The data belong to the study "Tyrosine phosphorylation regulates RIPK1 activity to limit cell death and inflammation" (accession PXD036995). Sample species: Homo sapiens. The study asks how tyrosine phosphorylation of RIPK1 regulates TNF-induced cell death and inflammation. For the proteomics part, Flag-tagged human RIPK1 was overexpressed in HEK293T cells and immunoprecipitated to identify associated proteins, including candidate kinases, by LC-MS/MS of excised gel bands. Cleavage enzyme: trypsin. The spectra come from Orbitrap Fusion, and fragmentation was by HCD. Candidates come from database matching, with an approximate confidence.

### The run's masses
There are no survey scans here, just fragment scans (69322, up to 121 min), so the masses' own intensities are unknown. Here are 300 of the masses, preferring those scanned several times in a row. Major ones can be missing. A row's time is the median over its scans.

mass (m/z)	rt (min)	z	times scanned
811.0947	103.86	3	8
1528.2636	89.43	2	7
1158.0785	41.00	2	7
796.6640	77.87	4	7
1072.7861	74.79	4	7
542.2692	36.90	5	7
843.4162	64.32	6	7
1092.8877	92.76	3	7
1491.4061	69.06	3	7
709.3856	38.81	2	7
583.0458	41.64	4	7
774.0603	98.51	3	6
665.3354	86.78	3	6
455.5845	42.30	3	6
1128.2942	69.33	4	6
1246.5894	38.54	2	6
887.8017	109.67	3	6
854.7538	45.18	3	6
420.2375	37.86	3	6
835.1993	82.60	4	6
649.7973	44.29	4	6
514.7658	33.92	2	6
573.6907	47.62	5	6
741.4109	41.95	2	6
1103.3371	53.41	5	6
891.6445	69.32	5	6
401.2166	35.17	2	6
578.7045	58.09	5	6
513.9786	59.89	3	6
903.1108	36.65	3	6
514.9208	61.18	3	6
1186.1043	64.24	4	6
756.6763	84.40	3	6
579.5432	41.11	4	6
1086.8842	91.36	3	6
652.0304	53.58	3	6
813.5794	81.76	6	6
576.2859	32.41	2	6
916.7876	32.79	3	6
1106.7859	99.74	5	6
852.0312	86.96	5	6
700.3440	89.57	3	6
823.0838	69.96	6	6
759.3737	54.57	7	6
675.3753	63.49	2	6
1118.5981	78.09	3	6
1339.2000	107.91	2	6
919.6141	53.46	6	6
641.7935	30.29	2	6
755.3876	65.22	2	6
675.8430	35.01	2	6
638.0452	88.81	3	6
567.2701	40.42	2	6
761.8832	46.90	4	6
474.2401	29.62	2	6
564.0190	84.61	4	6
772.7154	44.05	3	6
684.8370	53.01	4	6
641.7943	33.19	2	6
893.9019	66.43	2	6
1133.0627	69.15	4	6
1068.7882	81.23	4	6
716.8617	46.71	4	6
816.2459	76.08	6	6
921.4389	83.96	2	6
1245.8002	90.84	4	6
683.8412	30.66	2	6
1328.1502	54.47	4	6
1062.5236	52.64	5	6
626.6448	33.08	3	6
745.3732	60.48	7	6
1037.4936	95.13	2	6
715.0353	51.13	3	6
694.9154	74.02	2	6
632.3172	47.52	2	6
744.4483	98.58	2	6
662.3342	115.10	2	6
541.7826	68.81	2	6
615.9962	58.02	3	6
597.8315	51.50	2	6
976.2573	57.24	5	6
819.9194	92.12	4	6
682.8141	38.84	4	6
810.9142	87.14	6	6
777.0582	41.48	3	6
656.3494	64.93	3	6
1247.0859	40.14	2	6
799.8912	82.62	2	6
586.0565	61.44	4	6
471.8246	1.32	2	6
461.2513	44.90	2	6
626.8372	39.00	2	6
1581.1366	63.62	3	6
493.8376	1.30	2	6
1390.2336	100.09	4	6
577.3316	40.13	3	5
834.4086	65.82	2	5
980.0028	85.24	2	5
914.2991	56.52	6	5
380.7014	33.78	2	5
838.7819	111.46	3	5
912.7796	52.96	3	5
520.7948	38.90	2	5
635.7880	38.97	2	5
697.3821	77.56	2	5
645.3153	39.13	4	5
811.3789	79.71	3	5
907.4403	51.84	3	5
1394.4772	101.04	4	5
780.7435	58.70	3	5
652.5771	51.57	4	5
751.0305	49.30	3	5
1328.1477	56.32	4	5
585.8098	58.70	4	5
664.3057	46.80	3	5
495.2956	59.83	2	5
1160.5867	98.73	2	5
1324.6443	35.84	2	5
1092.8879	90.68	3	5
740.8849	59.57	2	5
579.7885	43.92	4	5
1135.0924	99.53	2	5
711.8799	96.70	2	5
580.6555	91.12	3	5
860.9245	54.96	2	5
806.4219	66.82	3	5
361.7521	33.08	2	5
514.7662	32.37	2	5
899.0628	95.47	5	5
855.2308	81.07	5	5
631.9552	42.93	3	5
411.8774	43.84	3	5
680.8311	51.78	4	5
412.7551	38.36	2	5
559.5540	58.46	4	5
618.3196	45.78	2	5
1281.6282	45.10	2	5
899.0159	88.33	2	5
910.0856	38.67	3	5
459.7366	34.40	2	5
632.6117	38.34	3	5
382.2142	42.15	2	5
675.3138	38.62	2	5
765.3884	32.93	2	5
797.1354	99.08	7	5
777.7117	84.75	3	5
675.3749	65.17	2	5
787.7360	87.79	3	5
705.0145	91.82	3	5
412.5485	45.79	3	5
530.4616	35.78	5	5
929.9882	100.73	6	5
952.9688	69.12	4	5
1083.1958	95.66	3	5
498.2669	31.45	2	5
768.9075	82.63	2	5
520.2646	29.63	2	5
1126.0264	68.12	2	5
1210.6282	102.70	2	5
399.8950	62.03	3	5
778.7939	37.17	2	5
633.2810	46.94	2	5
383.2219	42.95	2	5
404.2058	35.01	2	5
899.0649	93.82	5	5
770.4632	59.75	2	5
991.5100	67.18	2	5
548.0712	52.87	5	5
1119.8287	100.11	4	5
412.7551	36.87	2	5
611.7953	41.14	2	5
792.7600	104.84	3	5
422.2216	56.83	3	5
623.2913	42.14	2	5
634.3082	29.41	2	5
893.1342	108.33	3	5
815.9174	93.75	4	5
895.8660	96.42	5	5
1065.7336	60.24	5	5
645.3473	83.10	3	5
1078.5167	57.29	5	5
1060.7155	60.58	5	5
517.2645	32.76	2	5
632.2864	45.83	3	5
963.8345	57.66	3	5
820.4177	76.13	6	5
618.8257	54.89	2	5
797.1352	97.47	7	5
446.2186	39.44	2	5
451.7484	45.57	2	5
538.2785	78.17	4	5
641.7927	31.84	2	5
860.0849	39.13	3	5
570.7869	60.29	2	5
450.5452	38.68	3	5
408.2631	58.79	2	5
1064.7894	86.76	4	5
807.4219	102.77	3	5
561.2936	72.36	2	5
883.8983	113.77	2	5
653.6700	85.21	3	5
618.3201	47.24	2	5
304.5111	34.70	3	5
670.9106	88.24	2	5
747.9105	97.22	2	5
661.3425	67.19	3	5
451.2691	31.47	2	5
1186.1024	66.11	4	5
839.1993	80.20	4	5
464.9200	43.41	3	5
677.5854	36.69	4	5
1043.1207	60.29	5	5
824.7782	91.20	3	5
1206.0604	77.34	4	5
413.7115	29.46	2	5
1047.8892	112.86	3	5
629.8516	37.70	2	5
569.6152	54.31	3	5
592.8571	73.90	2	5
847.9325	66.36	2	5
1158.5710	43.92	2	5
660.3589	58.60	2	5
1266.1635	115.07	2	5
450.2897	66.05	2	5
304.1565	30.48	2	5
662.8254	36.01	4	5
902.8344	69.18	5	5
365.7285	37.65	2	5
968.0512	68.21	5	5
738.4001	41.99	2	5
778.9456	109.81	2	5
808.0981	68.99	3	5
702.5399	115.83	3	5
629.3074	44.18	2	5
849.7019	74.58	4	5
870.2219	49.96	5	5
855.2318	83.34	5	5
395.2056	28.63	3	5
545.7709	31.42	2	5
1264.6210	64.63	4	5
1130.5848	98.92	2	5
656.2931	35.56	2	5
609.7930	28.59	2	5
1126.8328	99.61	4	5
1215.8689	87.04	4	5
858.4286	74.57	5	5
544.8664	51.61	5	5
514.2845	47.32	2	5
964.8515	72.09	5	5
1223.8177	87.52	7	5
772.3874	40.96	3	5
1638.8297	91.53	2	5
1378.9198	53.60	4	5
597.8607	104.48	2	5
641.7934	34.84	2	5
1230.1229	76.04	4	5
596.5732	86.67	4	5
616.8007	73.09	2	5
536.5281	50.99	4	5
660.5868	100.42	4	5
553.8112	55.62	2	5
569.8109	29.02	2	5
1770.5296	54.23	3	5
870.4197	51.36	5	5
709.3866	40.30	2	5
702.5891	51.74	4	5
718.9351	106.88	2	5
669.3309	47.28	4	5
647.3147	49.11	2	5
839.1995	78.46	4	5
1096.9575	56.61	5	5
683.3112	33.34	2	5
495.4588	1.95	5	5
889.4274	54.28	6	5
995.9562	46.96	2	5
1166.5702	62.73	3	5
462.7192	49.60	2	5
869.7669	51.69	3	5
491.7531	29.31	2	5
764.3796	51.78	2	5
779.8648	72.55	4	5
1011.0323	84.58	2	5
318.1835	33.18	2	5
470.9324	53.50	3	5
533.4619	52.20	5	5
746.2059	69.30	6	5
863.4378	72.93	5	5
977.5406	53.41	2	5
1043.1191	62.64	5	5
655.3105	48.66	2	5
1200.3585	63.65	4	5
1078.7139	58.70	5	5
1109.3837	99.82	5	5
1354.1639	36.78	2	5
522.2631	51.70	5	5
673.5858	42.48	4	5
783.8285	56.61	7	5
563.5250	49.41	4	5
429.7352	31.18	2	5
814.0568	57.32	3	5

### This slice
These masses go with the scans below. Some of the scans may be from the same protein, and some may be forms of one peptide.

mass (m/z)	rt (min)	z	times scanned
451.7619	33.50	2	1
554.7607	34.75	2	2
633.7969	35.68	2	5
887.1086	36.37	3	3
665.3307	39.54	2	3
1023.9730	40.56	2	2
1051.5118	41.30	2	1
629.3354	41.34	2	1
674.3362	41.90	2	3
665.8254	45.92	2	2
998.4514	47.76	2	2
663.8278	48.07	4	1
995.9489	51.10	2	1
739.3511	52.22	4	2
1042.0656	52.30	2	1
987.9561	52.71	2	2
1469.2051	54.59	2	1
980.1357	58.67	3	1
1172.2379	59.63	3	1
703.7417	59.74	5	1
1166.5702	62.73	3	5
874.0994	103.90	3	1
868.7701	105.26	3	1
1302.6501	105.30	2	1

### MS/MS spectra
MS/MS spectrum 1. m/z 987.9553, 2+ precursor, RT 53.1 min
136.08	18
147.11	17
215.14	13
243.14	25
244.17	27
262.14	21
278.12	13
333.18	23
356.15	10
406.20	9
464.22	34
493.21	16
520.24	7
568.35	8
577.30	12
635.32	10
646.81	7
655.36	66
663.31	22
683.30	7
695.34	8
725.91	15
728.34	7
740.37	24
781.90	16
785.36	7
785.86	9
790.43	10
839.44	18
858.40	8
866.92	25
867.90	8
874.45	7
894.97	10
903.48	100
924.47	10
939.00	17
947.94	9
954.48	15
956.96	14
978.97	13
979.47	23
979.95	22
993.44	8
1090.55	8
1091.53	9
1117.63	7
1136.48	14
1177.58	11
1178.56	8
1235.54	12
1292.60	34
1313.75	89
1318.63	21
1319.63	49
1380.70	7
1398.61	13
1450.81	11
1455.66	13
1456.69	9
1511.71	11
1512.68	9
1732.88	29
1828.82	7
Fragment assignments: y(1) +K 147.11, y(2) +D 262.14, y(3) +A 333.18, y(4) +M 464.22, y(5) +I 577.30, y(6) +Y 740.37, y(7) +V 839.44, y(8) +N(+0.98) 954.48, y(9) +H 1091.53, y(10) +S 1178.56, y(11) +N 1292.60, y(11)++ 646.81, y(12) +Y 1455.66, y(12)++ 728.34, y(13)++ +N 785.36, b(2) +LE 243.14, b(3) +Y 406.20, b(4) +N 520.24, b(5) +Y 683.30, b(9) 1136.48, b(10) +V 1235.54, b(11) +Y 1398.61, b(12) +I 1511.71, b(15) +MAD 1828.82, a(2) 215.14, immonium Y 136.08, y(13)++ 13C 785.86
Peptide: LEYNYNSHN(+0.98)VYIMADK (fairly high)
Protein: Green fluorescent protein (GFP, P42212, Aequorea victoria)

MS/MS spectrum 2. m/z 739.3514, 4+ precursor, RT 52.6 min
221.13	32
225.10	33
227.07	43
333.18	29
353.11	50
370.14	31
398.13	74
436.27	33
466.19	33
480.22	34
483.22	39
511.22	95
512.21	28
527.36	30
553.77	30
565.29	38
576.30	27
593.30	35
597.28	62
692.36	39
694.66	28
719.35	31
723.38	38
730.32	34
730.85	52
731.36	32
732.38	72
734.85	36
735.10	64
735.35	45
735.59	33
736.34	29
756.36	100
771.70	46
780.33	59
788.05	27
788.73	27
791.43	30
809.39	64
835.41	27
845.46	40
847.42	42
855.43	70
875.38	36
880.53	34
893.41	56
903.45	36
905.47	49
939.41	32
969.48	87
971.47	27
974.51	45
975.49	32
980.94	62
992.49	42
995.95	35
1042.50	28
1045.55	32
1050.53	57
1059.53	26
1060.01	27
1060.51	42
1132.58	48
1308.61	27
Fragment assignments: y(3) +ADK 333.18, y(4) +M(+15.99) 480.22, y(5) +I 593.30, y(6) +Y 756.36, y(7) +V 855.43, y(8) +N 969.48, y(9)++ +H 553.77, y(10)++ +S 597.28, y(12)++ +YN(+0.98) 736.34, y(15)++ +EYN 939.41, y(16)++ +L 995.95, y(17)++ +K 1060.01, y(19)+++ +GH 771.70, y(20)+++ +L 809.39, y(6)-CH4SO 692.36, y(8)-CH4SO 905.47, y(10)-CH4SO++ 565.29, b(2)-H2O 227.07, b(4)-H2O 398.13, b(5)-H2O 511.22, precursor-H2O++++ 734.85, precursor-NH3++++ 735.10, int. LGHK 436.27, precursor-NH3++++ 13C 735.35, precursor-NH3++++ 13C2 735.59, y(17)++ 13C 1060.51
Peptide: EDGNILGHKLEYNYN(+0.98)SHNVYIM(+15.99)ADK (fairly high)
Protein: Green fluorescent protein (GFP, P42212, Aequorea victoria)

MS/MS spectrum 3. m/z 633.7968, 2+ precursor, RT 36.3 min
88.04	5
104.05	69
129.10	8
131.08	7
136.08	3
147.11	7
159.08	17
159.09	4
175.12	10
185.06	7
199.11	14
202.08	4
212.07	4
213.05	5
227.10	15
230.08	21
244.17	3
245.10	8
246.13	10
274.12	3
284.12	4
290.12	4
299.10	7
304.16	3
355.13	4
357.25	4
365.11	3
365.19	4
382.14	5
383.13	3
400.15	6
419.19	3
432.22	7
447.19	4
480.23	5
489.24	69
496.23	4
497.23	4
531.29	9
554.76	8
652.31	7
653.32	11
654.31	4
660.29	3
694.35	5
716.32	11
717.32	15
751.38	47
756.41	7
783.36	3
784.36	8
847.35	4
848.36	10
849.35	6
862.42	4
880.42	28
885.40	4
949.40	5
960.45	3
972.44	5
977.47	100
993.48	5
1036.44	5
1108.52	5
Fragment assignments: y(1) +R 175.12, y(2) +E 304.16, y(3) +Q 432.22, y(4) +V 531.29, y(5) +Y 694.35, y(6) +G 751.38, y(7) +E 880.42, y(8) +P 977.47, y(8)++ 489.24, y(9) +M 1108.52, y(9)++ 554.76, b(2) +SA 159.08, b(3) +M 290.12, y(8)-NH3 960.45, y(8)-H2O++ 480.23, a(2) 131.08, int. PE-CO 199.11, int. PE 227.10, int. PEG 284.12, int. PEGY 447.19, immonium M 104.05, immonium Y 136.08
Peptide: SAMPEGYVQER (high)
Protein: Green fluorescent protein (GFP, P42212, Aequorea victoria)

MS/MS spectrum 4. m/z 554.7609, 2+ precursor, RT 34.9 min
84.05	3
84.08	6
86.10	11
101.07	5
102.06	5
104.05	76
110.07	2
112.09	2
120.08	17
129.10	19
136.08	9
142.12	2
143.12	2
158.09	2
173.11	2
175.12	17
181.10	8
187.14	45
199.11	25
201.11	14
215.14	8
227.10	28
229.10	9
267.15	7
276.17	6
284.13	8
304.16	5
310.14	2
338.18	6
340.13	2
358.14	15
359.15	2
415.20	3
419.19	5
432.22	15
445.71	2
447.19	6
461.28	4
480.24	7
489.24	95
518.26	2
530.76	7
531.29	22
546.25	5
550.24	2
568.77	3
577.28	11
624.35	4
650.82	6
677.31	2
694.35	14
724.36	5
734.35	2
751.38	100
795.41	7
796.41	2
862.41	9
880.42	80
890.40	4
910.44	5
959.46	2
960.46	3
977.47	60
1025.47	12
Relative to scan 3, this peptide measures about 158.07 Da lighter. Recurring here: scan 3's y(2), y(3), y(4), y(5), y(6), y(7), y(8) and y(8)++.
Fragment assignments: y(1) +R 175.12, y(2) +E 304.16, y(3) +Q 432.22, y(4) +V 531.29, y(5) +Y 694.35, y(6) +G 751.38, y(7) +E 880.42, y(8) +P 977.47, y(8)++ 489.24, b(2) +MP 229.10, b(3) +E 358.14, y(1)-NH3 158.09, y(6)-NH3 734.35, y(7)-H2O 862.41, y(8)-H2O 959.46, y(8)-H2O++ 480.24, b(3)-H2O 340.13, a(2) 201.11, int. PE-CO 199.11, int. PE 227.10, int. PEG 284.13, int. PEGY 447.19, immonium E-H2O 84.05, immonium Q 101.07, immonium E 102.06, immonium M 104.05, immonium R-NH3 112.09, immonium Y 136.08
Peptide: MPEGYVQER (high)
Protein: Green fluorescent protein (GFP, P42212, Aequorea victoria)

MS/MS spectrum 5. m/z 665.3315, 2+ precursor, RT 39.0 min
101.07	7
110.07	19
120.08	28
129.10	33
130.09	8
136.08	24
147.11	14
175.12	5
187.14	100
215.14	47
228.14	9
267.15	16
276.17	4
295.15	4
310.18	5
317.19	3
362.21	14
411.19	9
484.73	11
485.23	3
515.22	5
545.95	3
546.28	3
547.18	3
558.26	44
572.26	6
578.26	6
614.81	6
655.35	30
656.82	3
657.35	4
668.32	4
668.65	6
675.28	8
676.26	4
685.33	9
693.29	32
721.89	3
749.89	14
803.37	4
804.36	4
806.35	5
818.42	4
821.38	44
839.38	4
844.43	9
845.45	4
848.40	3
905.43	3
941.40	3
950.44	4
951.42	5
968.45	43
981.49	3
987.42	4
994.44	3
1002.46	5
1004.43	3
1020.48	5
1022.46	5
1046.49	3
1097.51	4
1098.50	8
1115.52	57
Fragment assignments: y(1) +K 147.11, y(2) +Y 310.18, y(5) +D(-18.01)GN 578.26, y(6) +D 693.29, y(7) +K 821.38, y(7)++ 411.19, y(8) +F 968.45, y(8)++ 484.73, y(9) +F 1115.52, y(9)++ 558.26, y(10)++ +I 614.81, b(2) +TI 215.14, b(3) +F 362.21, b(9) 1020.48, y(1)-H2O 129.10, y(1)-NH3 130.09, y(6)-H2O 675.28, y(6)-NH3 676.26, y(7)-H2O 803.37, y(8)-H2O 950.44, y(8)-NH3 951.42, y(9)-H2O 1097.51, y(9)-NH3 1098.50, b(9)-H2O 1002.46, a(2) 187.14, precursor-NH3++ 656.82, int. FF-CO 267.15, int. FK 276.17, int. FF 295.15, immonium F 120.08, immonium Y 136.08
Peptide: TIFFKDD(-18.01)GNYK (medium); or TIFFKD(-18.01)DGNYK (very low)
Protein: Green fluorescent protein (GFP, P42212, Aequorea victoria)

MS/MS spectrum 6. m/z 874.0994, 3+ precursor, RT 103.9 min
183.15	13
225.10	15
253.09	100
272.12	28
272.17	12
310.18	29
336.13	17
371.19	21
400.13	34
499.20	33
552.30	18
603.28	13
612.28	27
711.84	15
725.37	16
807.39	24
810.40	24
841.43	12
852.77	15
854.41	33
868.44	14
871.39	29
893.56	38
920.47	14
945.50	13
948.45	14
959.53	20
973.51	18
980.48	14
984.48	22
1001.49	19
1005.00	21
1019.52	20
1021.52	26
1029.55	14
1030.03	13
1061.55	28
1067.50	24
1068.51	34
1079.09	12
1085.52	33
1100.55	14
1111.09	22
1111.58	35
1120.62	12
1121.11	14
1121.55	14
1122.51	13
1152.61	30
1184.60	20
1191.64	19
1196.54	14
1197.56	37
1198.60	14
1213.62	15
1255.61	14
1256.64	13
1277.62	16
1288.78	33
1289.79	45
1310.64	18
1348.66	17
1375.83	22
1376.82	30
Fragment assignments: nothing assigned
Peptide: unknown

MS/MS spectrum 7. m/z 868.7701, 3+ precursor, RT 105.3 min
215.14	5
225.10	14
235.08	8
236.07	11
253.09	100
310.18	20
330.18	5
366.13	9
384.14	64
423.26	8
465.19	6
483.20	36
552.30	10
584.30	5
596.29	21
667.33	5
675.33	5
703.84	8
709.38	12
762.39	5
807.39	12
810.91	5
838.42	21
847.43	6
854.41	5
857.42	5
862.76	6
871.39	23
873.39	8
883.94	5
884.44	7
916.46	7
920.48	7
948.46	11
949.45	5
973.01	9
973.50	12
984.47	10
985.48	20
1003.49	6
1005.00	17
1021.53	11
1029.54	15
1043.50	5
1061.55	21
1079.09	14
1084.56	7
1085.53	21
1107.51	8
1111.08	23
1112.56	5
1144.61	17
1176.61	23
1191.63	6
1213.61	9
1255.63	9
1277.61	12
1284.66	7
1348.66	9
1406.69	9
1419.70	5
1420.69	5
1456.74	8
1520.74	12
Fragment assignments: nothing assigned
Peptide: unidentified

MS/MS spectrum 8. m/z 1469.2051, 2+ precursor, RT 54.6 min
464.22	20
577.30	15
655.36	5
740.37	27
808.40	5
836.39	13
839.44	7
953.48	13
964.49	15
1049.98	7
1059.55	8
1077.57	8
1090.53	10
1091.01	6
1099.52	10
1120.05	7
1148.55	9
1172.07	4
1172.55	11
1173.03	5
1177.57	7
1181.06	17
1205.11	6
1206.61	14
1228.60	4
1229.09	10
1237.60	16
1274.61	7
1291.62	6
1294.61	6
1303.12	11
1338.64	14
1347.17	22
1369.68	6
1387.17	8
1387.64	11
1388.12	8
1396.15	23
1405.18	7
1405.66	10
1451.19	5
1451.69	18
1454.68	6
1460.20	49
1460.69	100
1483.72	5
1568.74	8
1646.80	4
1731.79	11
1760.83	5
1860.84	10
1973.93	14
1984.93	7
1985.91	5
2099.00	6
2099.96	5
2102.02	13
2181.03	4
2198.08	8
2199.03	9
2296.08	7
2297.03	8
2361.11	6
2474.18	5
Relative to scan 1, this peptide measures about 962.50 Da heavier. The peaks in common include scan 1's y(4), y(5), y(6) and y(7). Moved by the same mass: scan 1's b(9) to 2099.00 (b(18) here), b(11) to 2361.11 (b(20) here), b(12) to 2474.18 (b(21) here).
Fragment assignments: y(4) 464.22, y(5) +I 577.30, y(6) +Y 740.37, y(7) +V 839.44, y(8) +N 953.48, y(9) +H 1090.53, y(10) +S 1177.57, y(11) +N 1291.62, y(12) +Y 1454.68, y(13) +N 1568.74, y(14) +Y 1731.79, y(15) +E 1860.84, y(16) +L 1973.93, y(17) +K 2102.02, y(18)++ +H 1120.05, y(19) +G 2296.08, y(19)++ 1148.55, y(20)++ +L 1205.11, y(23)++ +GNI 1347.17, b(8) 836.39, b(9) +K 964.49, b(10) +L 1077.57, b(11) +E 1206.61, b(12) +Y 1369.68, b(13) +N 1483.72, b(14) +Y 1646.80, b(15) +N 1760.83, b(17) +SH 1984.93, b(18) +N 2099.00, b(18)++ 1049.98, b(19)++ +V 1099.52, b(20) +Y 2361.11, b(20)++ 1181.06, b(21) +I 2474.18, b(21)++ 1237.60, b(22)++ +M 1303.12, b(23)++ +A 1338.64, b(24)++ +D 1396.15, y(11)-NH3 1274.61, b(10)-H2O 1059.55, b(19)-NH3 2181.03, b(19)-NH3++ 1091.01, b(20)-H2O++ 1172.07, b(20)-NH3++ 1172.55, b(21)-H2O++ 1228.60, b(21)-NH3++ 1229.09, b(22)-NH3++ 1294.61, b(24)-H2O++ 1387.17, b(24)-NH3++ 1387.64, a(8) 808.40, precursor-H2O++ 1460.20, precursor-NH3++ 1460.69
Peptide: EDGNILGHKLEYNYNSHNVYIMADK (high)
Protein: Green fluorescent protein (GFP, P42212, Aequorea victoria)

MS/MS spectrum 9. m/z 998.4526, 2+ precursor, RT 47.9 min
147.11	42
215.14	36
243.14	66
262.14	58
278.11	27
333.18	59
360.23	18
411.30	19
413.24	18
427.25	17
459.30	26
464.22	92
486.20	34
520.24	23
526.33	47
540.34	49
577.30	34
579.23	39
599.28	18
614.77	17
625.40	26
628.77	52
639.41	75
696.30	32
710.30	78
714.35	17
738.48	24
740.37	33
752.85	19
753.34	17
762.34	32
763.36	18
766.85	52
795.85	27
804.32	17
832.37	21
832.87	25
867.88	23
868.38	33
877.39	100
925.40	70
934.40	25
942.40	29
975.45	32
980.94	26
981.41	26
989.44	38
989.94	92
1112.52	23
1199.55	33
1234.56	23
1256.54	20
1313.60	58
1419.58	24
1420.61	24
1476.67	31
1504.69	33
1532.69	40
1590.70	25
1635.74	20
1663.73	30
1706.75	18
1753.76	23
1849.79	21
Fragment assignments: nothing assigned
Peptide: no peptide assigned

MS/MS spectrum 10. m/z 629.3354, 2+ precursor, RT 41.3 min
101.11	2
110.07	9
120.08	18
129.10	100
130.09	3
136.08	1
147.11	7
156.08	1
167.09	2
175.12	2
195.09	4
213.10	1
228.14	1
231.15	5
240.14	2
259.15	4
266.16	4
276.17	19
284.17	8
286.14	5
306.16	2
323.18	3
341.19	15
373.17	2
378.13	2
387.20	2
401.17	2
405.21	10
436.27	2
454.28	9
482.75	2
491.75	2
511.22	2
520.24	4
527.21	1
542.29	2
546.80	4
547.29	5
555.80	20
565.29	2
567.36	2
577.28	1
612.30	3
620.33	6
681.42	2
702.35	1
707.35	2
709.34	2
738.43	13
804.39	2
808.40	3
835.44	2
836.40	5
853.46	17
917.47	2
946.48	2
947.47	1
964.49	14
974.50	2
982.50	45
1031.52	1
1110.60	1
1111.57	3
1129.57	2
Fragment assignments: y(1) +K 147.11, y(2) +H 284.17, y(3) +G 341.19, y(4) +L 454.28, y(5) +I 567.36, y(7) +GN 738.43, y(8) +D 853.46, y(9) +E 982.50, y(9)++ 491.75, y(10) +K 1110.60, y(10)++ 555.80, b(2) +FK 276.17, b(3) +E 405.21, b(4) +D 520.24, b(7) +GNI 804.39, b(8) +L 917.47, b(9) +G 974.50, b(10) +H 1111.57, y(1)-H2O 129.10, y(1)-NH3 130.09, y(2)-H2O 266.16, y(3)-H2O 323.18, y(4)-H2O 436.27, y(8)-H2O 835.44, y(9)-H2O 964.49, y(9)-H2O++ 482.75, y(10)-H2O++ 546.80, y(10)-NH3++ 547.29, b(2)-NH3 259.15, b(3)-H2O 387.20, precursor-H2O++ 620.33, int. GH-CO 167.09, int. GH 195.09, int. NI 228.14, int. KED 373.17, immonium K 101.11, immonium H 110.07, immonium F 120.08
Peptide: FKEDGNILGHK (high)
Protein: Green fluorescent protein (GFP, P42212, Aequorea victoria)

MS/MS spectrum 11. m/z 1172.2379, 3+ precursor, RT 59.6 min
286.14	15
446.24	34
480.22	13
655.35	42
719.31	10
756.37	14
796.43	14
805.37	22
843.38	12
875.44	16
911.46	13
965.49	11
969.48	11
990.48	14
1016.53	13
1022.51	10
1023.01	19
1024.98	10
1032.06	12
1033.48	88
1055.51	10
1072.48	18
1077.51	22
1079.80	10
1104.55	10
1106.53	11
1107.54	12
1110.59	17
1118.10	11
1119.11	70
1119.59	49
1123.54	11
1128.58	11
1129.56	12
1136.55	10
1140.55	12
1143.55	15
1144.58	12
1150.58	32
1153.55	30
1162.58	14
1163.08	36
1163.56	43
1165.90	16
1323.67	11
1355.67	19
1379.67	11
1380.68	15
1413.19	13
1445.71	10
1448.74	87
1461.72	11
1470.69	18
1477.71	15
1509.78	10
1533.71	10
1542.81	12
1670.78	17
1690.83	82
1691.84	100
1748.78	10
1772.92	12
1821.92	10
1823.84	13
Relative to scan 2, this peptide measures about 560.32 Da heavier. Shared peaks include scan 2's y(4), y(6) and y(8).
Fragment assignments: y(4) 480.22, y(6) +YI 756.37, y(8) +NV 969.48, y(9) +H 1106.53, y(12) +YNS 1470.69, y(14) +YN(+0.98) 1748.78, y(23)++ 1355.67, y(24)++ +D 1413.19, y(25)++ +E 1477.71, b(3) +GID 286.14, b(7) 805.37, b(17)++ 965.49, b(18)++ +N(+0.98) 1023.01, b(19)++ +Y 1104.55, b(25)++ 1461.72, y(23)-CH4SO++ 1323.67, b(10)-NH3 1072.48, b(13)-NH3 1379.67, b(16)-NH3++ 875.44, y(9) 13C 1107.54, b(13)-NH3 13C 1380.68
Peptide: GIDFKEDGNILGHKLEYN(+0.98)YNSHNVYIM(+15.99)ADK (fairly high)
Protein: Green fluorescent protein (GFP, P42212, Aequorea victoria)

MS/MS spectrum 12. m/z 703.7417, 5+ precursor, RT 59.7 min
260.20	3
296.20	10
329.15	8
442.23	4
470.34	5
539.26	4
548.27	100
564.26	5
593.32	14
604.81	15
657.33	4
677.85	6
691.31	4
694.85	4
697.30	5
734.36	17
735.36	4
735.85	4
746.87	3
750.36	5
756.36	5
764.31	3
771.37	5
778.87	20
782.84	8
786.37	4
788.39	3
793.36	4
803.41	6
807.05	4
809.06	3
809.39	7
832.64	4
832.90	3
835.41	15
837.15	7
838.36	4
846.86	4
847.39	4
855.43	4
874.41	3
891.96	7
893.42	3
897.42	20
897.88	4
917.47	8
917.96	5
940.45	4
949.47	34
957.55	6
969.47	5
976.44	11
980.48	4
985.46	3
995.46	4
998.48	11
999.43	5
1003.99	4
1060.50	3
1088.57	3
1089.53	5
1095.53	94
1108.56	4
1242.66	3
Fragment assignments: y(6) 756.36, y(7) +V 855.43, y(8) +N 969.47, y(12)++ 735.85, y(13)++ +N(+0.98) 793.36, y(20)+++ 809.39, y(25)+++ 985.46, b(9) 976.44, b(10) +I 1089.53, b(19)-H2O++ 1095.53
Peptide: GIDFKEDGNILGHKLEYN(+0.98)YNSHNVYIM(+15.99)ADK (low); or GIDFKEDGNILGHKLEYNYNSHNVYIM(+15.99)ADK at M+1 (very low); or GIDFKEDGNILGHKLEYNYN(+0.98)SHNVYIM(+15.99)ADK (very low)
Protein: Green fluorescent protein (GFP, P42212, Aequorea victoria), if the peptide is right

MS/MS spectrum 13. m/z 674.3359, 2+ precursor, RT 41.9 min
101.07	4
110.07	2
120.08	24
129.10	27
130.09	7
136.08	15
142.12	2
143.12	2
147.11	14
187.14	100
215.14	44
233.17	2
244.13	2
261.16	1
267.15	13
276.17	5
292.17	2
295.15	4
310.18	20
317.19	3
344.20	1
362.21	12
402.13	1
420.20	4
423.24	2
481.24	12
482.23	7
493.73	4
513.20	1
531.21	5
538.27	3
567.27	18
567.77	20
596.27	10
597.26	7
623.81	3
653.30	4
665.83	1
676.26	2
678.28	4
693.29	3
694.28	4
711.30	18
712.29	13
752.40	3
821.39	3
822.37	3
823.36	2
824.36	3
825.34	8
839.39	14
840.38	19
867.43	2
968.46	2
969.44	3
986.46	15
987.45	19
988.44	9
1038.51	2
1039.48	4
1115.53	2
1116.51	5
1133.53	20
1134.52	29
Fragment assignments: y(1) +K 147.11, y(2) +Y 310.18, y(4) +GN 481.24, y(5) +D 596.27, y(6) +D 711.30, y(7) +K 839.39, y(7)++ 420.20, y(8) +F 986.46, y(8)++ 493.73, y(9) +F 1133.53, y(9)++ 567.27, y(10)++ +I 623.81, b(2) +TI 215.14, b(3) +F 362.21, b(6) +FKD 752.40, b(7) +D 867.43, y(1)-H2O 129.10, y(1)-NH3 130.09, y(2)-H2O 292.17, y(6)-H2O 693.29, y(6)-NH3 694.28, y(7)-H2O 821.39, y(7)-NH3 822.37, y(8)-H2O 968.46, y(8)-NH3 969.44, y(9)-NH3 1116.51, b(3)-H2O 344.20, a(2) 187.14, int. IF-CO 233.17, int. KD 244.13, int. IF 261.16, int. FF-CO 267.15, int. FK 276.17, int. FF 295.15, int. DDGN 402.13, int. FFK 423.24, int. FFKD 538.27, immonium F 120.08, immonium Y 136.08, y(9)++ 13C 567.77
Peptide: TIFFKDDGNYK (high)
Protein: Green fluorescent protein (GFP, P42212, Aequorea victoria)

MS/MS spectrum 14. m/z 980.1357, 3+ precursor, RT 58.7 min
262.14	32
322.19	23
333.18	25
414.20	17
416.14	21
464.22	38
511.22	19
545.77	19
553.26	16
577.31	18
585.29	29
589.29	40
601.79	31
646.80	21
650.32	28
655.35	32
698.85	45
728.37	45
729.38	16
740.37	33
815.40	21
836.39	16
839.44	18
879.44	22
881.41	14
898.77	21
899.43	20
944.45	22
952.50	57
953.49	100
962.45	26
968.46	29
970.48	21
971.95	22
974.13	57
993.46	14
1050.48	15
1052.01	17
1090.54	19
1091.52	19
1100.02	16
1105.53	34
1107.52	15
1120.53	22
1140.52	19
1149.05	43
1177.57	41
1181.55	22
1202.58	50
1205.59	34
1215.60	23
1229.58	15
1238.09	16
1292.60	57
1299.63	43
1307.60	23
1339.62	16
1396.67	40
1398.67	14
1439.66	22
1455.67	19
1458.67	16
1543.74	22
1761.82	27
Relative to scan 8, the neutral mass is about 0.99 Da heavier. Shared peaks include that scan's b(8), y(4), y(5), y(6), y(7), y(9) and y(10). Shifted by that mass, divided by the ion's charge: that scan's b(15) to 1761.82, b(18)++ to 1050.48, b(19)++ to 1100.02, b(20)++ to 1181.55, b(21)++ to 1238.09.
Fragment assignments: y(2) +DK 262.14, y(3) +A 333.18, y(4) +M 464.22, y(5) +I 577.31, y(6) +Y 740.37, y(7) +V 839.44, y(9) +HN 1090.54, y(9)++ 545.77, y(10) +S 1177.57, y(10)++ 589.29, y(11) +N(+0.98) 1292.60, y(11)++ 646.80, y(12) +Y 1455.67, y(17)++ 1052.01, y(18)++ +H 1120.53, y(19)++ +G 1149.05, y(20)++ +L 1205.59, y(23)+++ +GNI 898.77, b(4) 416.14, b(8) 836.39, b(15) 1761.82, b(15)++ 881.41, b(17)++ +SH 993.46, b(18)++ +N 1050.48, b(19)++ +V 1100.02, b(20)++ +Y 1181.55, b(21)++ +I 1238.09, y(19)-NH3++ 1140.52, y(24)-NH3++ 1396.67, b(5)-H2O 511.22, b(21)-NH3++ 1229.58, precursor-H2O+++ 974.13
Peptide: EDGNILGHKLEYNYN(+0.98)SHNVYIMADK (high)
Protein: Green fluorescent protein (GFP, P42212, Aequorea victoria)

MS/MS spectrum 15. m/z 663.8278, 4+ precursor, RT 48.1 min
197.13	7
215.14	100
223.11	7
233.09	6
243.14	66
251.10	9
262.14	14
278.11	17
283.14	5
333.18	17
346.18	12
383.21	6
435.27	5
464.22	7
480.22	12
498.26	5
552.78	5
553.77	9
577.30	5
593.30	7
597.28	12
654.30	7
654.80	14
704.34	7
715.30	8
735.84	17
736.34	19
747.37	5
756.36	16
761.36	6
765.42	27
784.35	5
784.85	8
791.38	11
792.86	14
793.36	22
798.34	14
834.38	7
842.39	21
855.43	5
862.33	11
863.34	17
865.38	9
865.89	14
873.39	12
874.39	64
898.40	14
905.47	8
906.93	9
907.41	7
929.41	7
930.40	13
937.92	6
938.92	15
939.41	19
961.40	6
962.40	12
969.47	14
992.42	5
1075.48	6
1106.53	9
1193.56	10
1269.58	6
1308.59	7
Compared with scan 2, this peptide measures about 302.09 Da lighter. The peaks in common include scan 2's y(3), y(4), y(5), y(6), y(7), y(8), y(9)++ and y(10)++.
Fragment assignments: y(2) +DK 262.14, y(3) +A 333.18, y(4) +M(+15.99) 480.22, y(5) +I 593.30, y(6) +Y 756.36, y(7) +V 855.43, y(8) +N 969.47, y(9) +H 1106.53, y(9)++ 553.77, y(10) +S 1193.56, y(10)++ 597.28, y(11)++ +N 654.30, y(12)++ +Y 735.84, y(13)++ +N 792.86, y(14)++ +Y 874.39, y(15)++ +E 938.92, y(8)-CH4SO 905.47, y(13)-NH3++ 784.35, y(14)-CH4SO++ 842.39, y(14)-H2O++ 865.38, y(14)-NH3++ 865.89, y(15)-NH3++ 930.40, y(12)++ 13C 736.34, y(13)-NH3++ 13C 784.85, y(13)++ 13C 793.36, y(15)++ 13C 939.41
Peptide: NILGHKLEYNYNSHNVYIM(+15.99)ADK (high)
Protein: Green fluorescent protein (GFP, P42212, Aequorea victoria)

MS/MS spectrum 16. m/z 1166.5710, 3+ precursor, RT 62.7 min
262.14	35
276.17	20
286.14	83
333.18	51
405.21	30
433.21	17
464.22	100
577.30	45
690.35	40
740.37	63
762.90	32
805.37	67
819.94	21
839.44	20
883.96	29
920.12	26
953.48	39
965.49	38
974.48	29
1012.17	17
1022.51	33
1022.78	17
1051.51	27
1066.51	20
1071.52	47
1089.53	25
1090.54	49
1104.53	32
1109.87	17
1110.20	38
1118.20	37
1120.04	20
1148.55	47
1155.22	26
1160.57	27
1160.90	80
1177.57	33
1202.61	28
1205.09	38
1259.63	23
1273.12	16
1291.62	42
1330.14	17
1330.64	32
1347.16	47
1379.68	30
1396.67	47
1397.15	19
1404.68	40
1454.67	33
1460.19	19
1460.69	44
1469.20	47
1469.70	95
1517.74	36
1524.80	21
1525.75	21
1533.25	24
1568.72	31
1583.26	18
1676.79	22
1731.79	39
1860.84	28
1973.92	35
Compared with scan 8, the neutral mass is about 560.30 Da heavier. The peaks in common include that scan's y(13), y(14), y(15), y(16), y(18)++, y(19)++, y(20)++ and y(23)++. Moved by the same mass, divided by the ion's charge: scan 8's b(9) to 1524.80 (b(14) here), b(18)++ to 1330.14 (b(23)++ here), b(19)++ to 1379.68 (b(24)++ here), b(21)++ to 1517.74 (b(26)++ here), b(22)++ to 1583.26 (b(27)++ here).
Fragment assignments: y(2) +DK 262.14, y(3) +A 333.18, y(4) +M 464.22, y(5) +I 577.30, y(6) +Y 740.37, y(7) +V 839.44, y(8) +N 953.48, y(9) +H 1090.54, y(10) +S 1177.57, y(11) +N 1291.62, y(12) +Y 1454.67, y(13) +N 1568.72, y(14) +Y 1731.79, y(15) +E 1860.84, y(16) +L 1973.92, y(17)++ +K 1051.51, y(18)++ +H 1120.04, y(19)++ +G 1148.55, y(20)++ +L 1205.09, y(23)++ +GNI 1347.16, y(24)++ +D 1404.68, y(25)++ +E 1469.20, y(26)++ +K 1533.25, y(28)+++ +DF 1109.87, b(3) +GID 286.14, b(4) +F 433.21, b(6) +KE 690.35, b(7) +D 805.37, b(10) +GNI 1089.53, b(11) +L 1202.61, b(12) +G 1259.63, b(14) +HK 1524.80, b(14)++ 762.90, b(16)++ +LE 883.96, b(17)++ +Y 965.49, b(18)++ +N 1022.51, b(22)++ 1273.12, b(23)++ +N 1330.14, b(24)++ +V 1379.68, b(26)++ +YI 1517.74, b(27)++ +M 1583.26, y(25)-H2O++ 1460.19, y(25)-NH3++ 1460.69, b(10)-H2O 1071.52, a(4) 405.21, precursor-H2O+++ 1160.57, precursor-NH3+++ 1160.90, int. FK 276.17, y(28)+++ 13C 1110.20, b(23)++ 13C 1330.64, y(25)++ 13C 1469.70
Peptide: GIDFKEDGNILGHKLEYNYNSHNVYIMADK (high)
Protein: Green fluorescent protein (GFP, P42212, Aequorea victoria)

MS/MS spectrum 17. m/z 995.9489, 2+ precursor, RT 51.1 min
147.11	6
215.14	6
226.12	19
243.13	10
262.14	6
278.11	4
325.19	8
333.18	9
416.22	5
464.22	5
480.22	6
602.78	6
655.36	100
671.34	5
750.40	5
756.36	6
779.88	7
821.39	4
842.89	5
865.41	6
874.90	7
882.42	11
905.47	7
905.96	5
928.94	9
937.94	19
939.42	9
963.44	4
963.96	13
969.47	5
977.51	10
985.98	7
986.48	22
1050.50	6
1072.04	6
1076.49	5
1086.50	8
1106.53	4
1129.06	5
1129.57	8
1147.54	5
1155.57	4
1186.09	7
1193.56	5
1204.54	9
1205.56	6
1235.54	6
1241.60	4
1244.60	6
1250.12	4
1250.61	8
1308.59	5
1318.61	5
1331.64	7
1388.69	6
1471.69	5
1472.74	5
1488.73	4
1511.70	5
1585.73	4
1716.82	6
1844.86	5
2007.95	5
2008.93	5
Relative to scan 1, the neutral mass is about 15.99 Da heavier. Shared peaks include scan 1's b(2), b(10), b(12), y(1), y(2) and y(3). Moved by the same mass: scan 1's y(4) to 480.22, y(6) to 756.36, y(11) to 1308.59.
Fragment assignments: y(1) +K 147.11, y(2) +D 262.14, y(3) +A 333.18, y(4) +M(+15.99) 480.22, y(6) +YI 756.36, y(8) +NV 969.47, y(9) +H 1106.53, y(10) +S 1193.56, y(11) +N(+0.98) 1308.59, y(14)++ +YNY 874.90, b(2) +LE 243.13, b(10) 1235.54, b(12) +YI 1511.70, y(4)-CH4SO 416.22, y(8)-CH4SO 905.47, y(10)-CH4SO 1129.57, y(11)-CH4SO 1244.60, y(14)-CH4SO++ 842.89, a(2) 215.14, precursor-CH4SO++ 963.96
Peptide: LEYNYN(+0.98)SHNVYIM(+15.99)ADK (fairly high)
Protein: Green fluorescent protein (GFP, P42212, Aequorea victoria)

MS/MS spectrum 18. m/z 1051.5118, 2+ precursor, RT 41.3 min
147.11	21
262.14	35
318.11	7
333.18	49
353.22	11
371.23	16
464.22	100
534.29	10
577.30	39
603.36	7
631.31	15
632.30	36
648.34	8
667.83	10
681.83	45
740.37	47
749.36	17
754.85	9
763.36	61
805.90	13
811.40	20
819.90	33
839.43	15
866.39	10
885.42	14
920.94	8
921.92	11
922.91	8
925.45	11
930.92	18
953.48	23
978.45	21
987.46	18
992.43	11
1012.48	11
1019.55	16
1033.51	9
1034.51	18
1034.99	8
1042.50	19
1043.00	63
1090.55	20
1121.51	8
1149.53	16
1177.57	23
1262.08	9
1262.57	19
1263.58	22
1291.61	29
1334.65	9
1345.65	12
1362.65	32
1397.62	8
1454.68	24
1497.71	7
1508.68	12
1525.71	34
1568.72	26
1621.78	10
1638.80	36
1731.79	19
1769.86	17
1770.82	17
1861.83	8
Relative to scan 8, the neutral mass is about 835.39 Da lighter. Shared peaks include scan 8's y(7), y(8), y(9), y(10), y(11), y(12), y(13) and y(14). Shifted by that mass: that scan's b(11) to 371.23 (b(3) here), b(12) to 534.29 (b(4) here), b(13) to 648.34 (b(5) here), b(14) to 811.40 (b(6) here), b(15) to 925.45 (b(7) here).
Fragment assignments: y(1) +K 147.11, y(2) +D 262.14, y(3) +A 333.18, y(4) +M 464.22, y(5) +I 577.30, y(6) +Y 740.37, y(7) +V 839.43, y(8) +N 953.48, y(9) +H 1090.55, y(10) +S 1177.57, y(11) +N 1291.61, y(12) +Y 1454.68, y(13) +N 1568.72, y(14) +Y 1731.79, y(15)++ +E 930.92, y(16)++ +L 987.46, b(3) +KLE 371.23, b(4) +Y 534.29, b(5) +N 648.34, b(6) +Y 811.40, b(7) +N 925.45, b(8) +S 1012.48, b(9) +H 1149.53, b(10) +N 1263.58, b(10)++ 632.30, b(11) +V 1362.65, b(11)++ 681.83, b(12) +Y 1525.71, b(12)++ 763.36, b(13) +I 1638.80, b(13)++ 819.90, b(14)++ +M 885.42, b(15)++ +A 920.94, b(16)++ +D 978.45, b(3)-H2O 353.22, b(5)-NH3 631.31, b(12)-NH3 1508.68, b(12)-NH3++ 754.85, b(13)-NH3 1621.78, a(11) 1334.65, a(12) 1497.71, precursor-H2O++ 1042.50, precursor-NH3++ 1043.00, int. MAD 318.11
Peptide: KLEYNYNSHNVYIMADK (high)
Protein: Green fluorescent protein (GFP, P42212, Aequorea victoria)

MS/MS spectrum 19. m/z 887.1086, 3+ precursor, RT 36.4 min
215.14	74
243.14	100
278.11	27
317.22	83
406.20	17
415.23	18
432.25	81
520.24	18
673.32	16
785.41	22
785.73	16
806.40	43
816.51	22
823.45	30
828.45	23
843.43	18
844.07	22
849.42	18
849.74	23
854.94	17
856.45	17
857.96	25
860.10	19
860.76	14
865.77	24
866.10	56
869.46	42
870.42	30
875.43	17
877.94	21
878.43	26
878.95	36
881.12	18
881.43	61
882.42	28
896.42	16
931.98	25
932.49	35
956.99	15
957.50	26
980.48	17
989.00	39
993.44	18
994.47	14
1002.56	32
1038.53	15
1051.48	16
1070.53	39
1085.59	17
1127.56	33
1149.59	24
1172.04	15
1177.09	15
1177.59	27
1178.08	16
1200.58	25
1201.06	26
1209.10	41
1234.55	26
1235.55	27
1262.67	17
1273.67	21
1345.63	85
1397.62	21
Relative to scan 1, the neutral mass is about 684.41 Da heavier. Shared peaks include that scan's b(2), b(3) and b(4). Shifted by that mass, divided by the ion's charge: that scan's y(11)++ to 989.00 (y(17)++ here), y(12)++ to 1070.53 (y(18)++ here), y(13)++ to 1127.56 (y(19)++ here).
Fragment assignments: y(3) +GIK 317.22, y(4) +N(+0.98) 432.25, y(9) 1002.56, y(10) +M(+15.99) 1149.59, y(11) +I 1262.67, y(16)++ 931.98, y(17)++ +N 989.00, y(18)++ +Y 1070.53, y(19)++ +N 1127.56, y(20)++ +Y 1209.10, y(20)+++ 806.40, b(2) +LE 243.14, b(3) +Y 406.20, b(4) +N 520.24, b(10) 1234.55, b(11) +Y 1397.62, b(19)++ 1172.04, y(17)-NH3++ 980.48, y(20)-CH4SO++ 1177.09, y(20)-NH3++ 1200.58, a(2) 215.14, precursor-CH4SO+++ 865.77, precursor-NH3+++ 881.43, int. YN 278.11, precursor-CH4SO+++ 13C 866.10, y(16)++ 13C 932.49, y(20)-CH4SO++ 13C 1177.59, b(10) 13C 1235.55
Peptide: LEYNYNSHNVYIM(+15.99)ADKQKN(+0.98)GIK (high)
Protein: Green fluorescent protein (GFP, P42212, Aequorea victoria)

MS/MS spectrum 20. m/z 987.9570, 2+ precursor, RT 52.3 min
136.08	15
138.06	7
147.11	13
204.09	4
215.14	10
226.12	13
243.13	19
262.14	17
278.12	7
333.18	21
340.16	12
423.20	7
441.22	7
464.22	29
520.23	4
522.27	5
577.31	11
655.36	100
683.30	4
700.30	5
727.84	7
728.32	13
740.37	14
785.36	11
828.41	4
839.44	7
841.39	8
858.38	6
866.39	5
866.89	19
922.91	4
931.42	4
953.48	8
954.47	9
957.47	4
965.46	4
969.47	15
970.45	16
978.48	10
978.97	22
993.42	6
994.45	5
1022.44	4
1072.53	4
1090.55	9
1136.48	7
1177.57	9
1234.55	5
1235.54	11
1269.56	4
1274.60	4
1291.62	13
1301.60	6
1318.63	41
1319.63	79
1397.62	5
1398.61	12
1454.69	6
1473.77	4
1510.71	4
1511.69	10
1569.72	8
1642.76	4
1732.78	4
Same precursor as scan 1. A modification may sit on another residue here, which would move the fragments between the two sites. Shared peaks include scan 1's y(1), y(2), y(3), y(4), y(5), y(6), y(7) and y(13)++.
Fragment assignments: y(1) +K 147.11, y(2) +D 262.14, y(3) +A 333.18, y(4) +M 464.22, y(5) +I 577.31, y(6) +Y 740.37, y(7) +V 839.44, y(8) +N 953.48, y(9) +H 1090.55, y(10) +S 1177.57, y(11) +N 1291.62, y(12) +Y 1454.69, y(12)++ 727.84, y(13) +N(+0.98) 1569.72, y(13)++ 785.36, y(14) +Y 1732.78, y(14)++ 866.89, y(15)++ +E 931.42, b(2) +LE 243.13, b(8) 1022.44, b(9) +N 1136.48, b(10) +V 1235.54, b(11) +Y 1398.61, b(12) +I 1511.69, y(9)-H2O 1072.53, y(11)-NH3 1274.60, y(14)-NH3++ 858.38, y(15)-NH3++ 922.91, a(2) 215.14, int. YN 278.12, immonium Y 136.08
Peptide: LEYN(+0.98)YNSHNVYIMADK (high)
Protein: Green fluorescent protein (GFP, P42212, Aequorea victoria)

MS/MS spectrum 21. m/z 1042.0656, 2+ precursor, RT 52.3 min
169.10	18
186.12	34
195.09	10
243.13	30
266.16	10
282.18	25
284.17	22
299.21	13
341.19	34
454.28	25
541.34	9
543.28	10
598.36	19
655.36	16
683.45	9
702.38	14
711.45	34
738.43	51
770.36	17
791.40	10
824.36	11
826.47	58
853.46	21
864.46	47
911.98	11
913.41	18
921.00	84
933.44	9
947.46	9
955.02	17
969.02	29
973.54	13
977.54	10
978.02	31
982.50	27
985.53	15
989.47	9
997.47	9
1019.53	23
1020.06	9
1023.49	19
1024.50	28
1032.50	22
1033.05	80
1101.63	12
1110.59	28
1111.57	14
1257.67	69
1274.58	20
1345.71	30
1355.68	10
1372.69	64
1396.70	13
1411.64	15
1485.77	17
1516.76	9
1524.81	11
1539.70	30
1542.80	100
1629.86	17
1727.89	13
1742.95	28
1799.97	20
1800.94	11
Relative to scan 10, this peptide measures about 825.46 Da heavier. Recurring here: that scan's y(2), y(3), y(4), y(7), y(8), y(9) and y(10). Moved by the same mass: scan 10's b(2) to 1101.63 (b(9) here), b(4) to 1345.71 (b(11) here), b(7) to 1629.86 (b(14) here), b(8) to 1742.95 (b(15) here), b(9) to 1799.97 (b(16) here).
Fragment assignments: y(2) +HK 284.17, y(3) +G 341.19, y(4) +L 454.28, y(7) +GNI 738.43, y(8) +D 853.46, y(9) +E 982.50, y(10) +K 1110.59, y(11) +F 1257.67, y(12) +D 1372.69, y(13) +I 1485.77, y(14) +G 1542.80, y(15)++ +K(+57.02) 864.46, y(16)++ +L 921.00, y(17)++ +E 985.53, b(2) +IE 243.13, b(4) +LK(+57.02) 541.34, b(5) +G 598.36, b(6) +I 711.45, b(7) +D 826.47, b(8) +F 973.54, b(9) +K 1101.63, b(11) +ED 1345.71, b(13) +GN 1516.76, b(14) +I 1629.86, b(15) +L 1742.95, b(16) +G 1799.97, b(17)++ +H 969.02, y(2)-H2O 266.16, y(12)-NH3 1355.68, a(6) 683.45, precursor-H2O++ 1033.05, int. GH 195.09, int. LK(+57.02) 299.21
Peptide: IELK(+57.02)GIDFKEDGNILGHK (fairly high)
Protein: Green fluorescent protein (GFP, P42212, Aequorea victoria)

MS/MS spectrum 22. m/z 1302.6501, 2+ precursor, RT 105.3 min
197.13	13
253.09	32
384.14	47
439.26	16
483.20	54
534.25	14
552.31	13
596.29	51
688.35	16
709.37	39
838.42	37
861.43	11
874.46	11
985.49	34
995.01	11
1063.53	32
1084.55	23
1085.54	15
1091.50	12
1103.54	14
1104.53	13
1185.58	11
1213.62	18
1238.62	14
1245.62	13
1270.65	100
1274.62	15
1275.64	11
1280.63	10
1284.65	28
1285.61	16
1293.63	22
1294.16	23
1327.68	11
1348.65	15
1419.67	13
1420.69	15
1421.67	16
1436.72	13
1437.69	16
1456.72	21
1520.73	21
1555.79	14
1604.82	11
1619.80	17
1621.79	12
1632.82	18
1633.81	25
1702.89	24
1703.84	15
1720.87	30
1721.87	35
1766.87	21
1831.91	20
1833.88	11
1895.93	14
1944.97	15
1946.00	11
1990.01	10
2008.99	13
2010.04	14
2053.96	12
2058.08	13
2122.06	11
Fragment assignments: nothing assigned
Peptide: no peptide assigned

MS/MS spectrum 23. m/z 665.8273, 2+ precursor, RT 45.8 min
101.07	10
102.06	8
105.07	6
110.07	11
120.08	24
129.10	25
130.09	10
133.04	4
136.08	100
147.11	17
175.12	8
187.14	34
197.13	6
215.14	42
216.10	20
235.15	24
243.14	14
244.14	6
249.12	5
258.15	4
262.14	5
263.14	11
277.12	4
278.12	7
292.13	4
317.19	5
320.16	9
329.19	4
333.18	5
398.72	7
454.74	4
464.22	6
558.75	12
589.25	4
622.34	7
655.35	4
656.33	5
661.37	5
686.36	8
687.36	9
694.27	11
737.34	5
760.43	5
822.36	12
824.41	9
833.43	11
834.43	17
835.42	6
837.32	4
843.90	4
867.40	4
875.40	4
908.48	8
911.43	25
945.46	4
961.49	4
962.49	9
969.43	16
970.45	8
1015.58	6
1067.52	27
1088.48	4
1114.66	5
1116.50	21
Relative to scan 13, the neutral mass is about 17.02 Da lighter. The peaks in common include that scan's b(2) and y(1). Shifted by that mass: scan 13's y(4) to 464.22, y(6) to 694.27, y(7) to 822.36, y(8) to 969.43, y(9) to 1116.50.
Fragment assignments: y(1) +K 147.11, y(4) +GN(-17.03)Y 464.22, y(6) +DD 694.27, y(7) +K 822.36, y(8) +F 969.43, y(9) +F 1116.50, y(9)++ 558.75, b(2) +TI 215.14, y(1)-H2O 129.10, y(1)-NH3 130.09, b(2)-H2O 197.13, a(2) 187.14, immonium F 120.08, immonium Y 136.08
Peptide: TIFFKDDGN(-17.03)YK (medium)
Protein: Green fluorescent protein (GFP, P42212, Aequorea victoria), if the peptide is right

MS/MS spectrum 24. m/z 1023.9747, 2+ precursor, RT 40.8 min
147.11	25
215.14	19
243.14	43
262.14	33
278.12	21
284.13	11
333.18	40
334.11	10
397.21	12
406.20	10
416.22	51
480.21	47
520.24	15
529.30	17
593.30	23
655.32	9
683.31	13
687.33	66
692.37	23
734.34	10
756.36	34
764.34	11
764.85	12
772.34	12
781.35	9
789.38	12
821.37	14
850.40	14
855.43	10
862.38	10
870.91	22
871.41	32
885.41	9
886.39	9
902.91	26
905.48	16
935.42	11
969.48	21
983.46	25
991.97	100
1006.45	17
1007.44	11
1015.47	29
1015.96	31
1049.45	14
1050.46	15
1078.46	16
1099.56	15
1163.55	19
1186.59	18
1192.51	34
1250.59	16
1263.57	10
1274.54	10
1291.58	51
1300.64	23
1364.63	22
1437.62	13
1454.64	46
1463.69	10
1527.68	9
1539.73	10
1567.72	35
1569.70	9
Compared with scan 17, the neutral mass is about 56.05 Da heavier. Recurring here: that scan's b(2), y(1), y(2), y(3), y(4), y(6) and y(8). Moved by the same mass, divided by the ion's charge: scan 17's b(10) to 1291.58, b(12) to 1567.72, y(11) to 1364.63, y(14)++ to 902.91.
Fragment assignments: y(1) +K 147.11, y(2) +D 262.14, y(3) +A 333.18, y(4) +M(+15.99) 480.21, y(5) +I 593.30, y(6) +Y 756.36, y(7) +V 855.43, y(8) +N 969.48, y(9) +H(+57.02) 1163.55, y(10) +S 1250.59, y(11) +N 1364.63, y(12) +Y 1527.68, y(12)++ 764.34, y(13)++ +N 821.37, y(14)++ +Y 902.91, b(2) +LE 243.14, b(3) +Y 406.20, b(4) +N 520.24, b(5) +Y 683.31, b(8) +NSH(+57.02) 1078.46, b(9) +N 1192.51, b(10) +V 1291.58, b(11) +Y 1454.64, b(12) +I 1567.72, y(4)-CH4SO 416.22, y(5)-CH4SO 529.30, y(6)-CH4SO 692.37, y(8)-CH4SO 905.48, y(9)-CH4SO 1099.56, y(10)-CH4SO 1186.59, y(11)-CH4SO 1300.64, y(12)-CH4SO 1463.69, y(13)-CH4SO++ 789.38, y(14)-CH4SO++ 870.91, b(10)-NH3 1274.54, b(11)-NH3 1437.62, a(2) 215.14, a(5) 655.32, a(8) 1050.46, a(12) 1539.73, precursor-CH4SO++ 991.97, int. YN 278.12, int. M(+15.99)AD 334.11, y(14)-CH4SO++ 13C 871.41
Peptide: LEYNYNSH(+57.02)NVYIM(+15.99)ADK (fairly high)
Protein: Green fluorescent protein (GFP, P42212, Aequorea victoria)

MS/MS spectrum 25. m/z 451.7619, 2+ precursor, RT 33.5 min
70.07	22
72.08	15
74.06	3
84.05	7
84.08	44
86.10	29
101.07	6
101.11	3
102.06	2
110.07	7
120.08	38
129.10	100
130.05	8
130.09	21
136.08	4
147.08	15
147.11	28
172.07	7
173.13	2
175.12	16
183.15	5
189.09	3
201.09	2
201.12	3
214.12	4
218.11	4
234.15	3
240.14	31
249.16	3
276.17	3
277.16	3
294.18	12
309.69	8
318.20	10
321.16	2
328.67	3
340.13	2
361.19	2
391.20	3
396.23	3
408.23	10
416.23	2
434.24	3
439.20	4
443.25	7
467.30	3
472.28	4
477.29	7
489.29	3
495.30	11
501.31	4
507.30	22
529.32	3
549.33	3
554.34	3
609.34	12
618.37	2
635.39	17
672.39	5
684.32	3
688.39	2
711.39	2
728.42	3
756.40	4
Fragment assignments: y(1) +K 147.11, y(2) +F 294.18, y(3) +N 408.23, y(4) +V 507.30, y(5) +K 635.39, y(5)++ 318.20, b(4) 396.23, b(5) +V 495.30, b(6) +N 609.34, b(7) +F 756.40, y(1)-H2O 129.10, y(1)-NH3 130.09, y(2)-H2O 276.17, y(2)-NH3 277.16, y(3)-NH3 391.20, y(5)-NH3 618.37, y(5)-NH3++ 309.69, b(5)-H2O 477.29, a(3) 240.14, a(5) 467.30, a(7) 728.42, precursor-NH3++ 443.25, int. VN 214.12, int. VNF 361.19, immonium V 72.08, immonium K-NH3 84.08, immonium L/I 86.10, immonium K 101.11, immonium F 120.08
Peptide: N(-17.03)GIKVNFK (low)
Protein: Green fluorescent protein (GFP, P42212, Aequorea victoria), if the peptide is right

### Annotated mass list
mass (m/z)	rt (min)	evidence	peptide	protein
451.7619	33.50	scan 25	N(-17.03)GIKVNFK (only a guess)	GFP, if the peptide is right
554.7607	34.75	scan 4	MPEGYVQER	GFP
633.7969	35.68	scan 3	SAMPEGYVQER	GFP
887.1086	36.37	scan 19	LEYNYNSHNVYIM(+15.99)ADKQKN(+0.98)GIK	GFP
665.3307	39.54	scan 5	TIFFKDD(-18.01)GNYK (site uncertain)	GFP
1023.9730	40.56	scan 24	LEYNYNSH(+57.02)NVYIM(+15.99)ADK	GFP
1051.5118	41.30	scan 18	KLEYNYNSHNVYIMADK	GFP
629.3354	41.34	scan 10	FKEDGNILGHK	GFP
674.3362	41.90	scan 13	TIFFKDDGNYK	GFP
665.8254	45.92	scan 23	TIFFKDDGN(-17.03)YK (uncertain)	GFP, if the peptide is right
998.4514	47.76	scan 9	unassigned	-
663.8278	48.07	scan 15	NILGHKLEYNYNSHNVYIM(+15.99)ADK	GFP
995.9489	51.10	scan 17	LEYNYN(+0.98)SHNVYIM(+15.99)ADK	GFP
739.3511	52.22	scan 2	EDGNILGHKLEYNYN(+0.98)SHNVYIM(+15.99)ADK	GFP
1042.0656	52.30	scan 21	IELK(+57.02)GIDFKEDGNILGHK	GFP
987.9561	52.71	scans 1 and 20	LEYN(+0.98)YNSHNVYIMADK	GFP
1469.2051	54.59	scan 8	EDGNILGHKLEYNYNSHNVYIMADK	GFP
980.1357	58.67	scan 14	EDGNILGHKLEYNYN(+0.98)SHNVYIMADK	GFP
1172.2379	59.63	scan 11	GIDFKEDGNILGHKLEYN(+0.98)YNSHNVYIM(+15.99)ADK	GFP
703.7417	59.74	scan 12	GIDFKEDGNILGHKLEYN(+0.98)YNSHNVYIM(+15.99)ADK (only a guess)	GFP, if the peptide is right
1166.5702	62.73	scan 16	GIDFKEDGNILGHKLEYNYNSHNVYIMADK	GFP
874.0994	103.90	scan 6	unassigned	-
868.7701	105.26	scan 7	unassigned	-
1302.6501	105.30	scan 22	unassigned	-

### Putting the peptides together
- Scans 1, 2, 3, 4, 5, 8, 10, 11, 13, 14, 15, 16, 17, 18, 19, 20, 21 and 24: 11 peptides of Green fluorescent protein (GFP, P42212, Aequorea victoria). These scans cover residues 86-107 and 123-162 of its 238 residues. Scans 12, 23 and 25 may belong here too.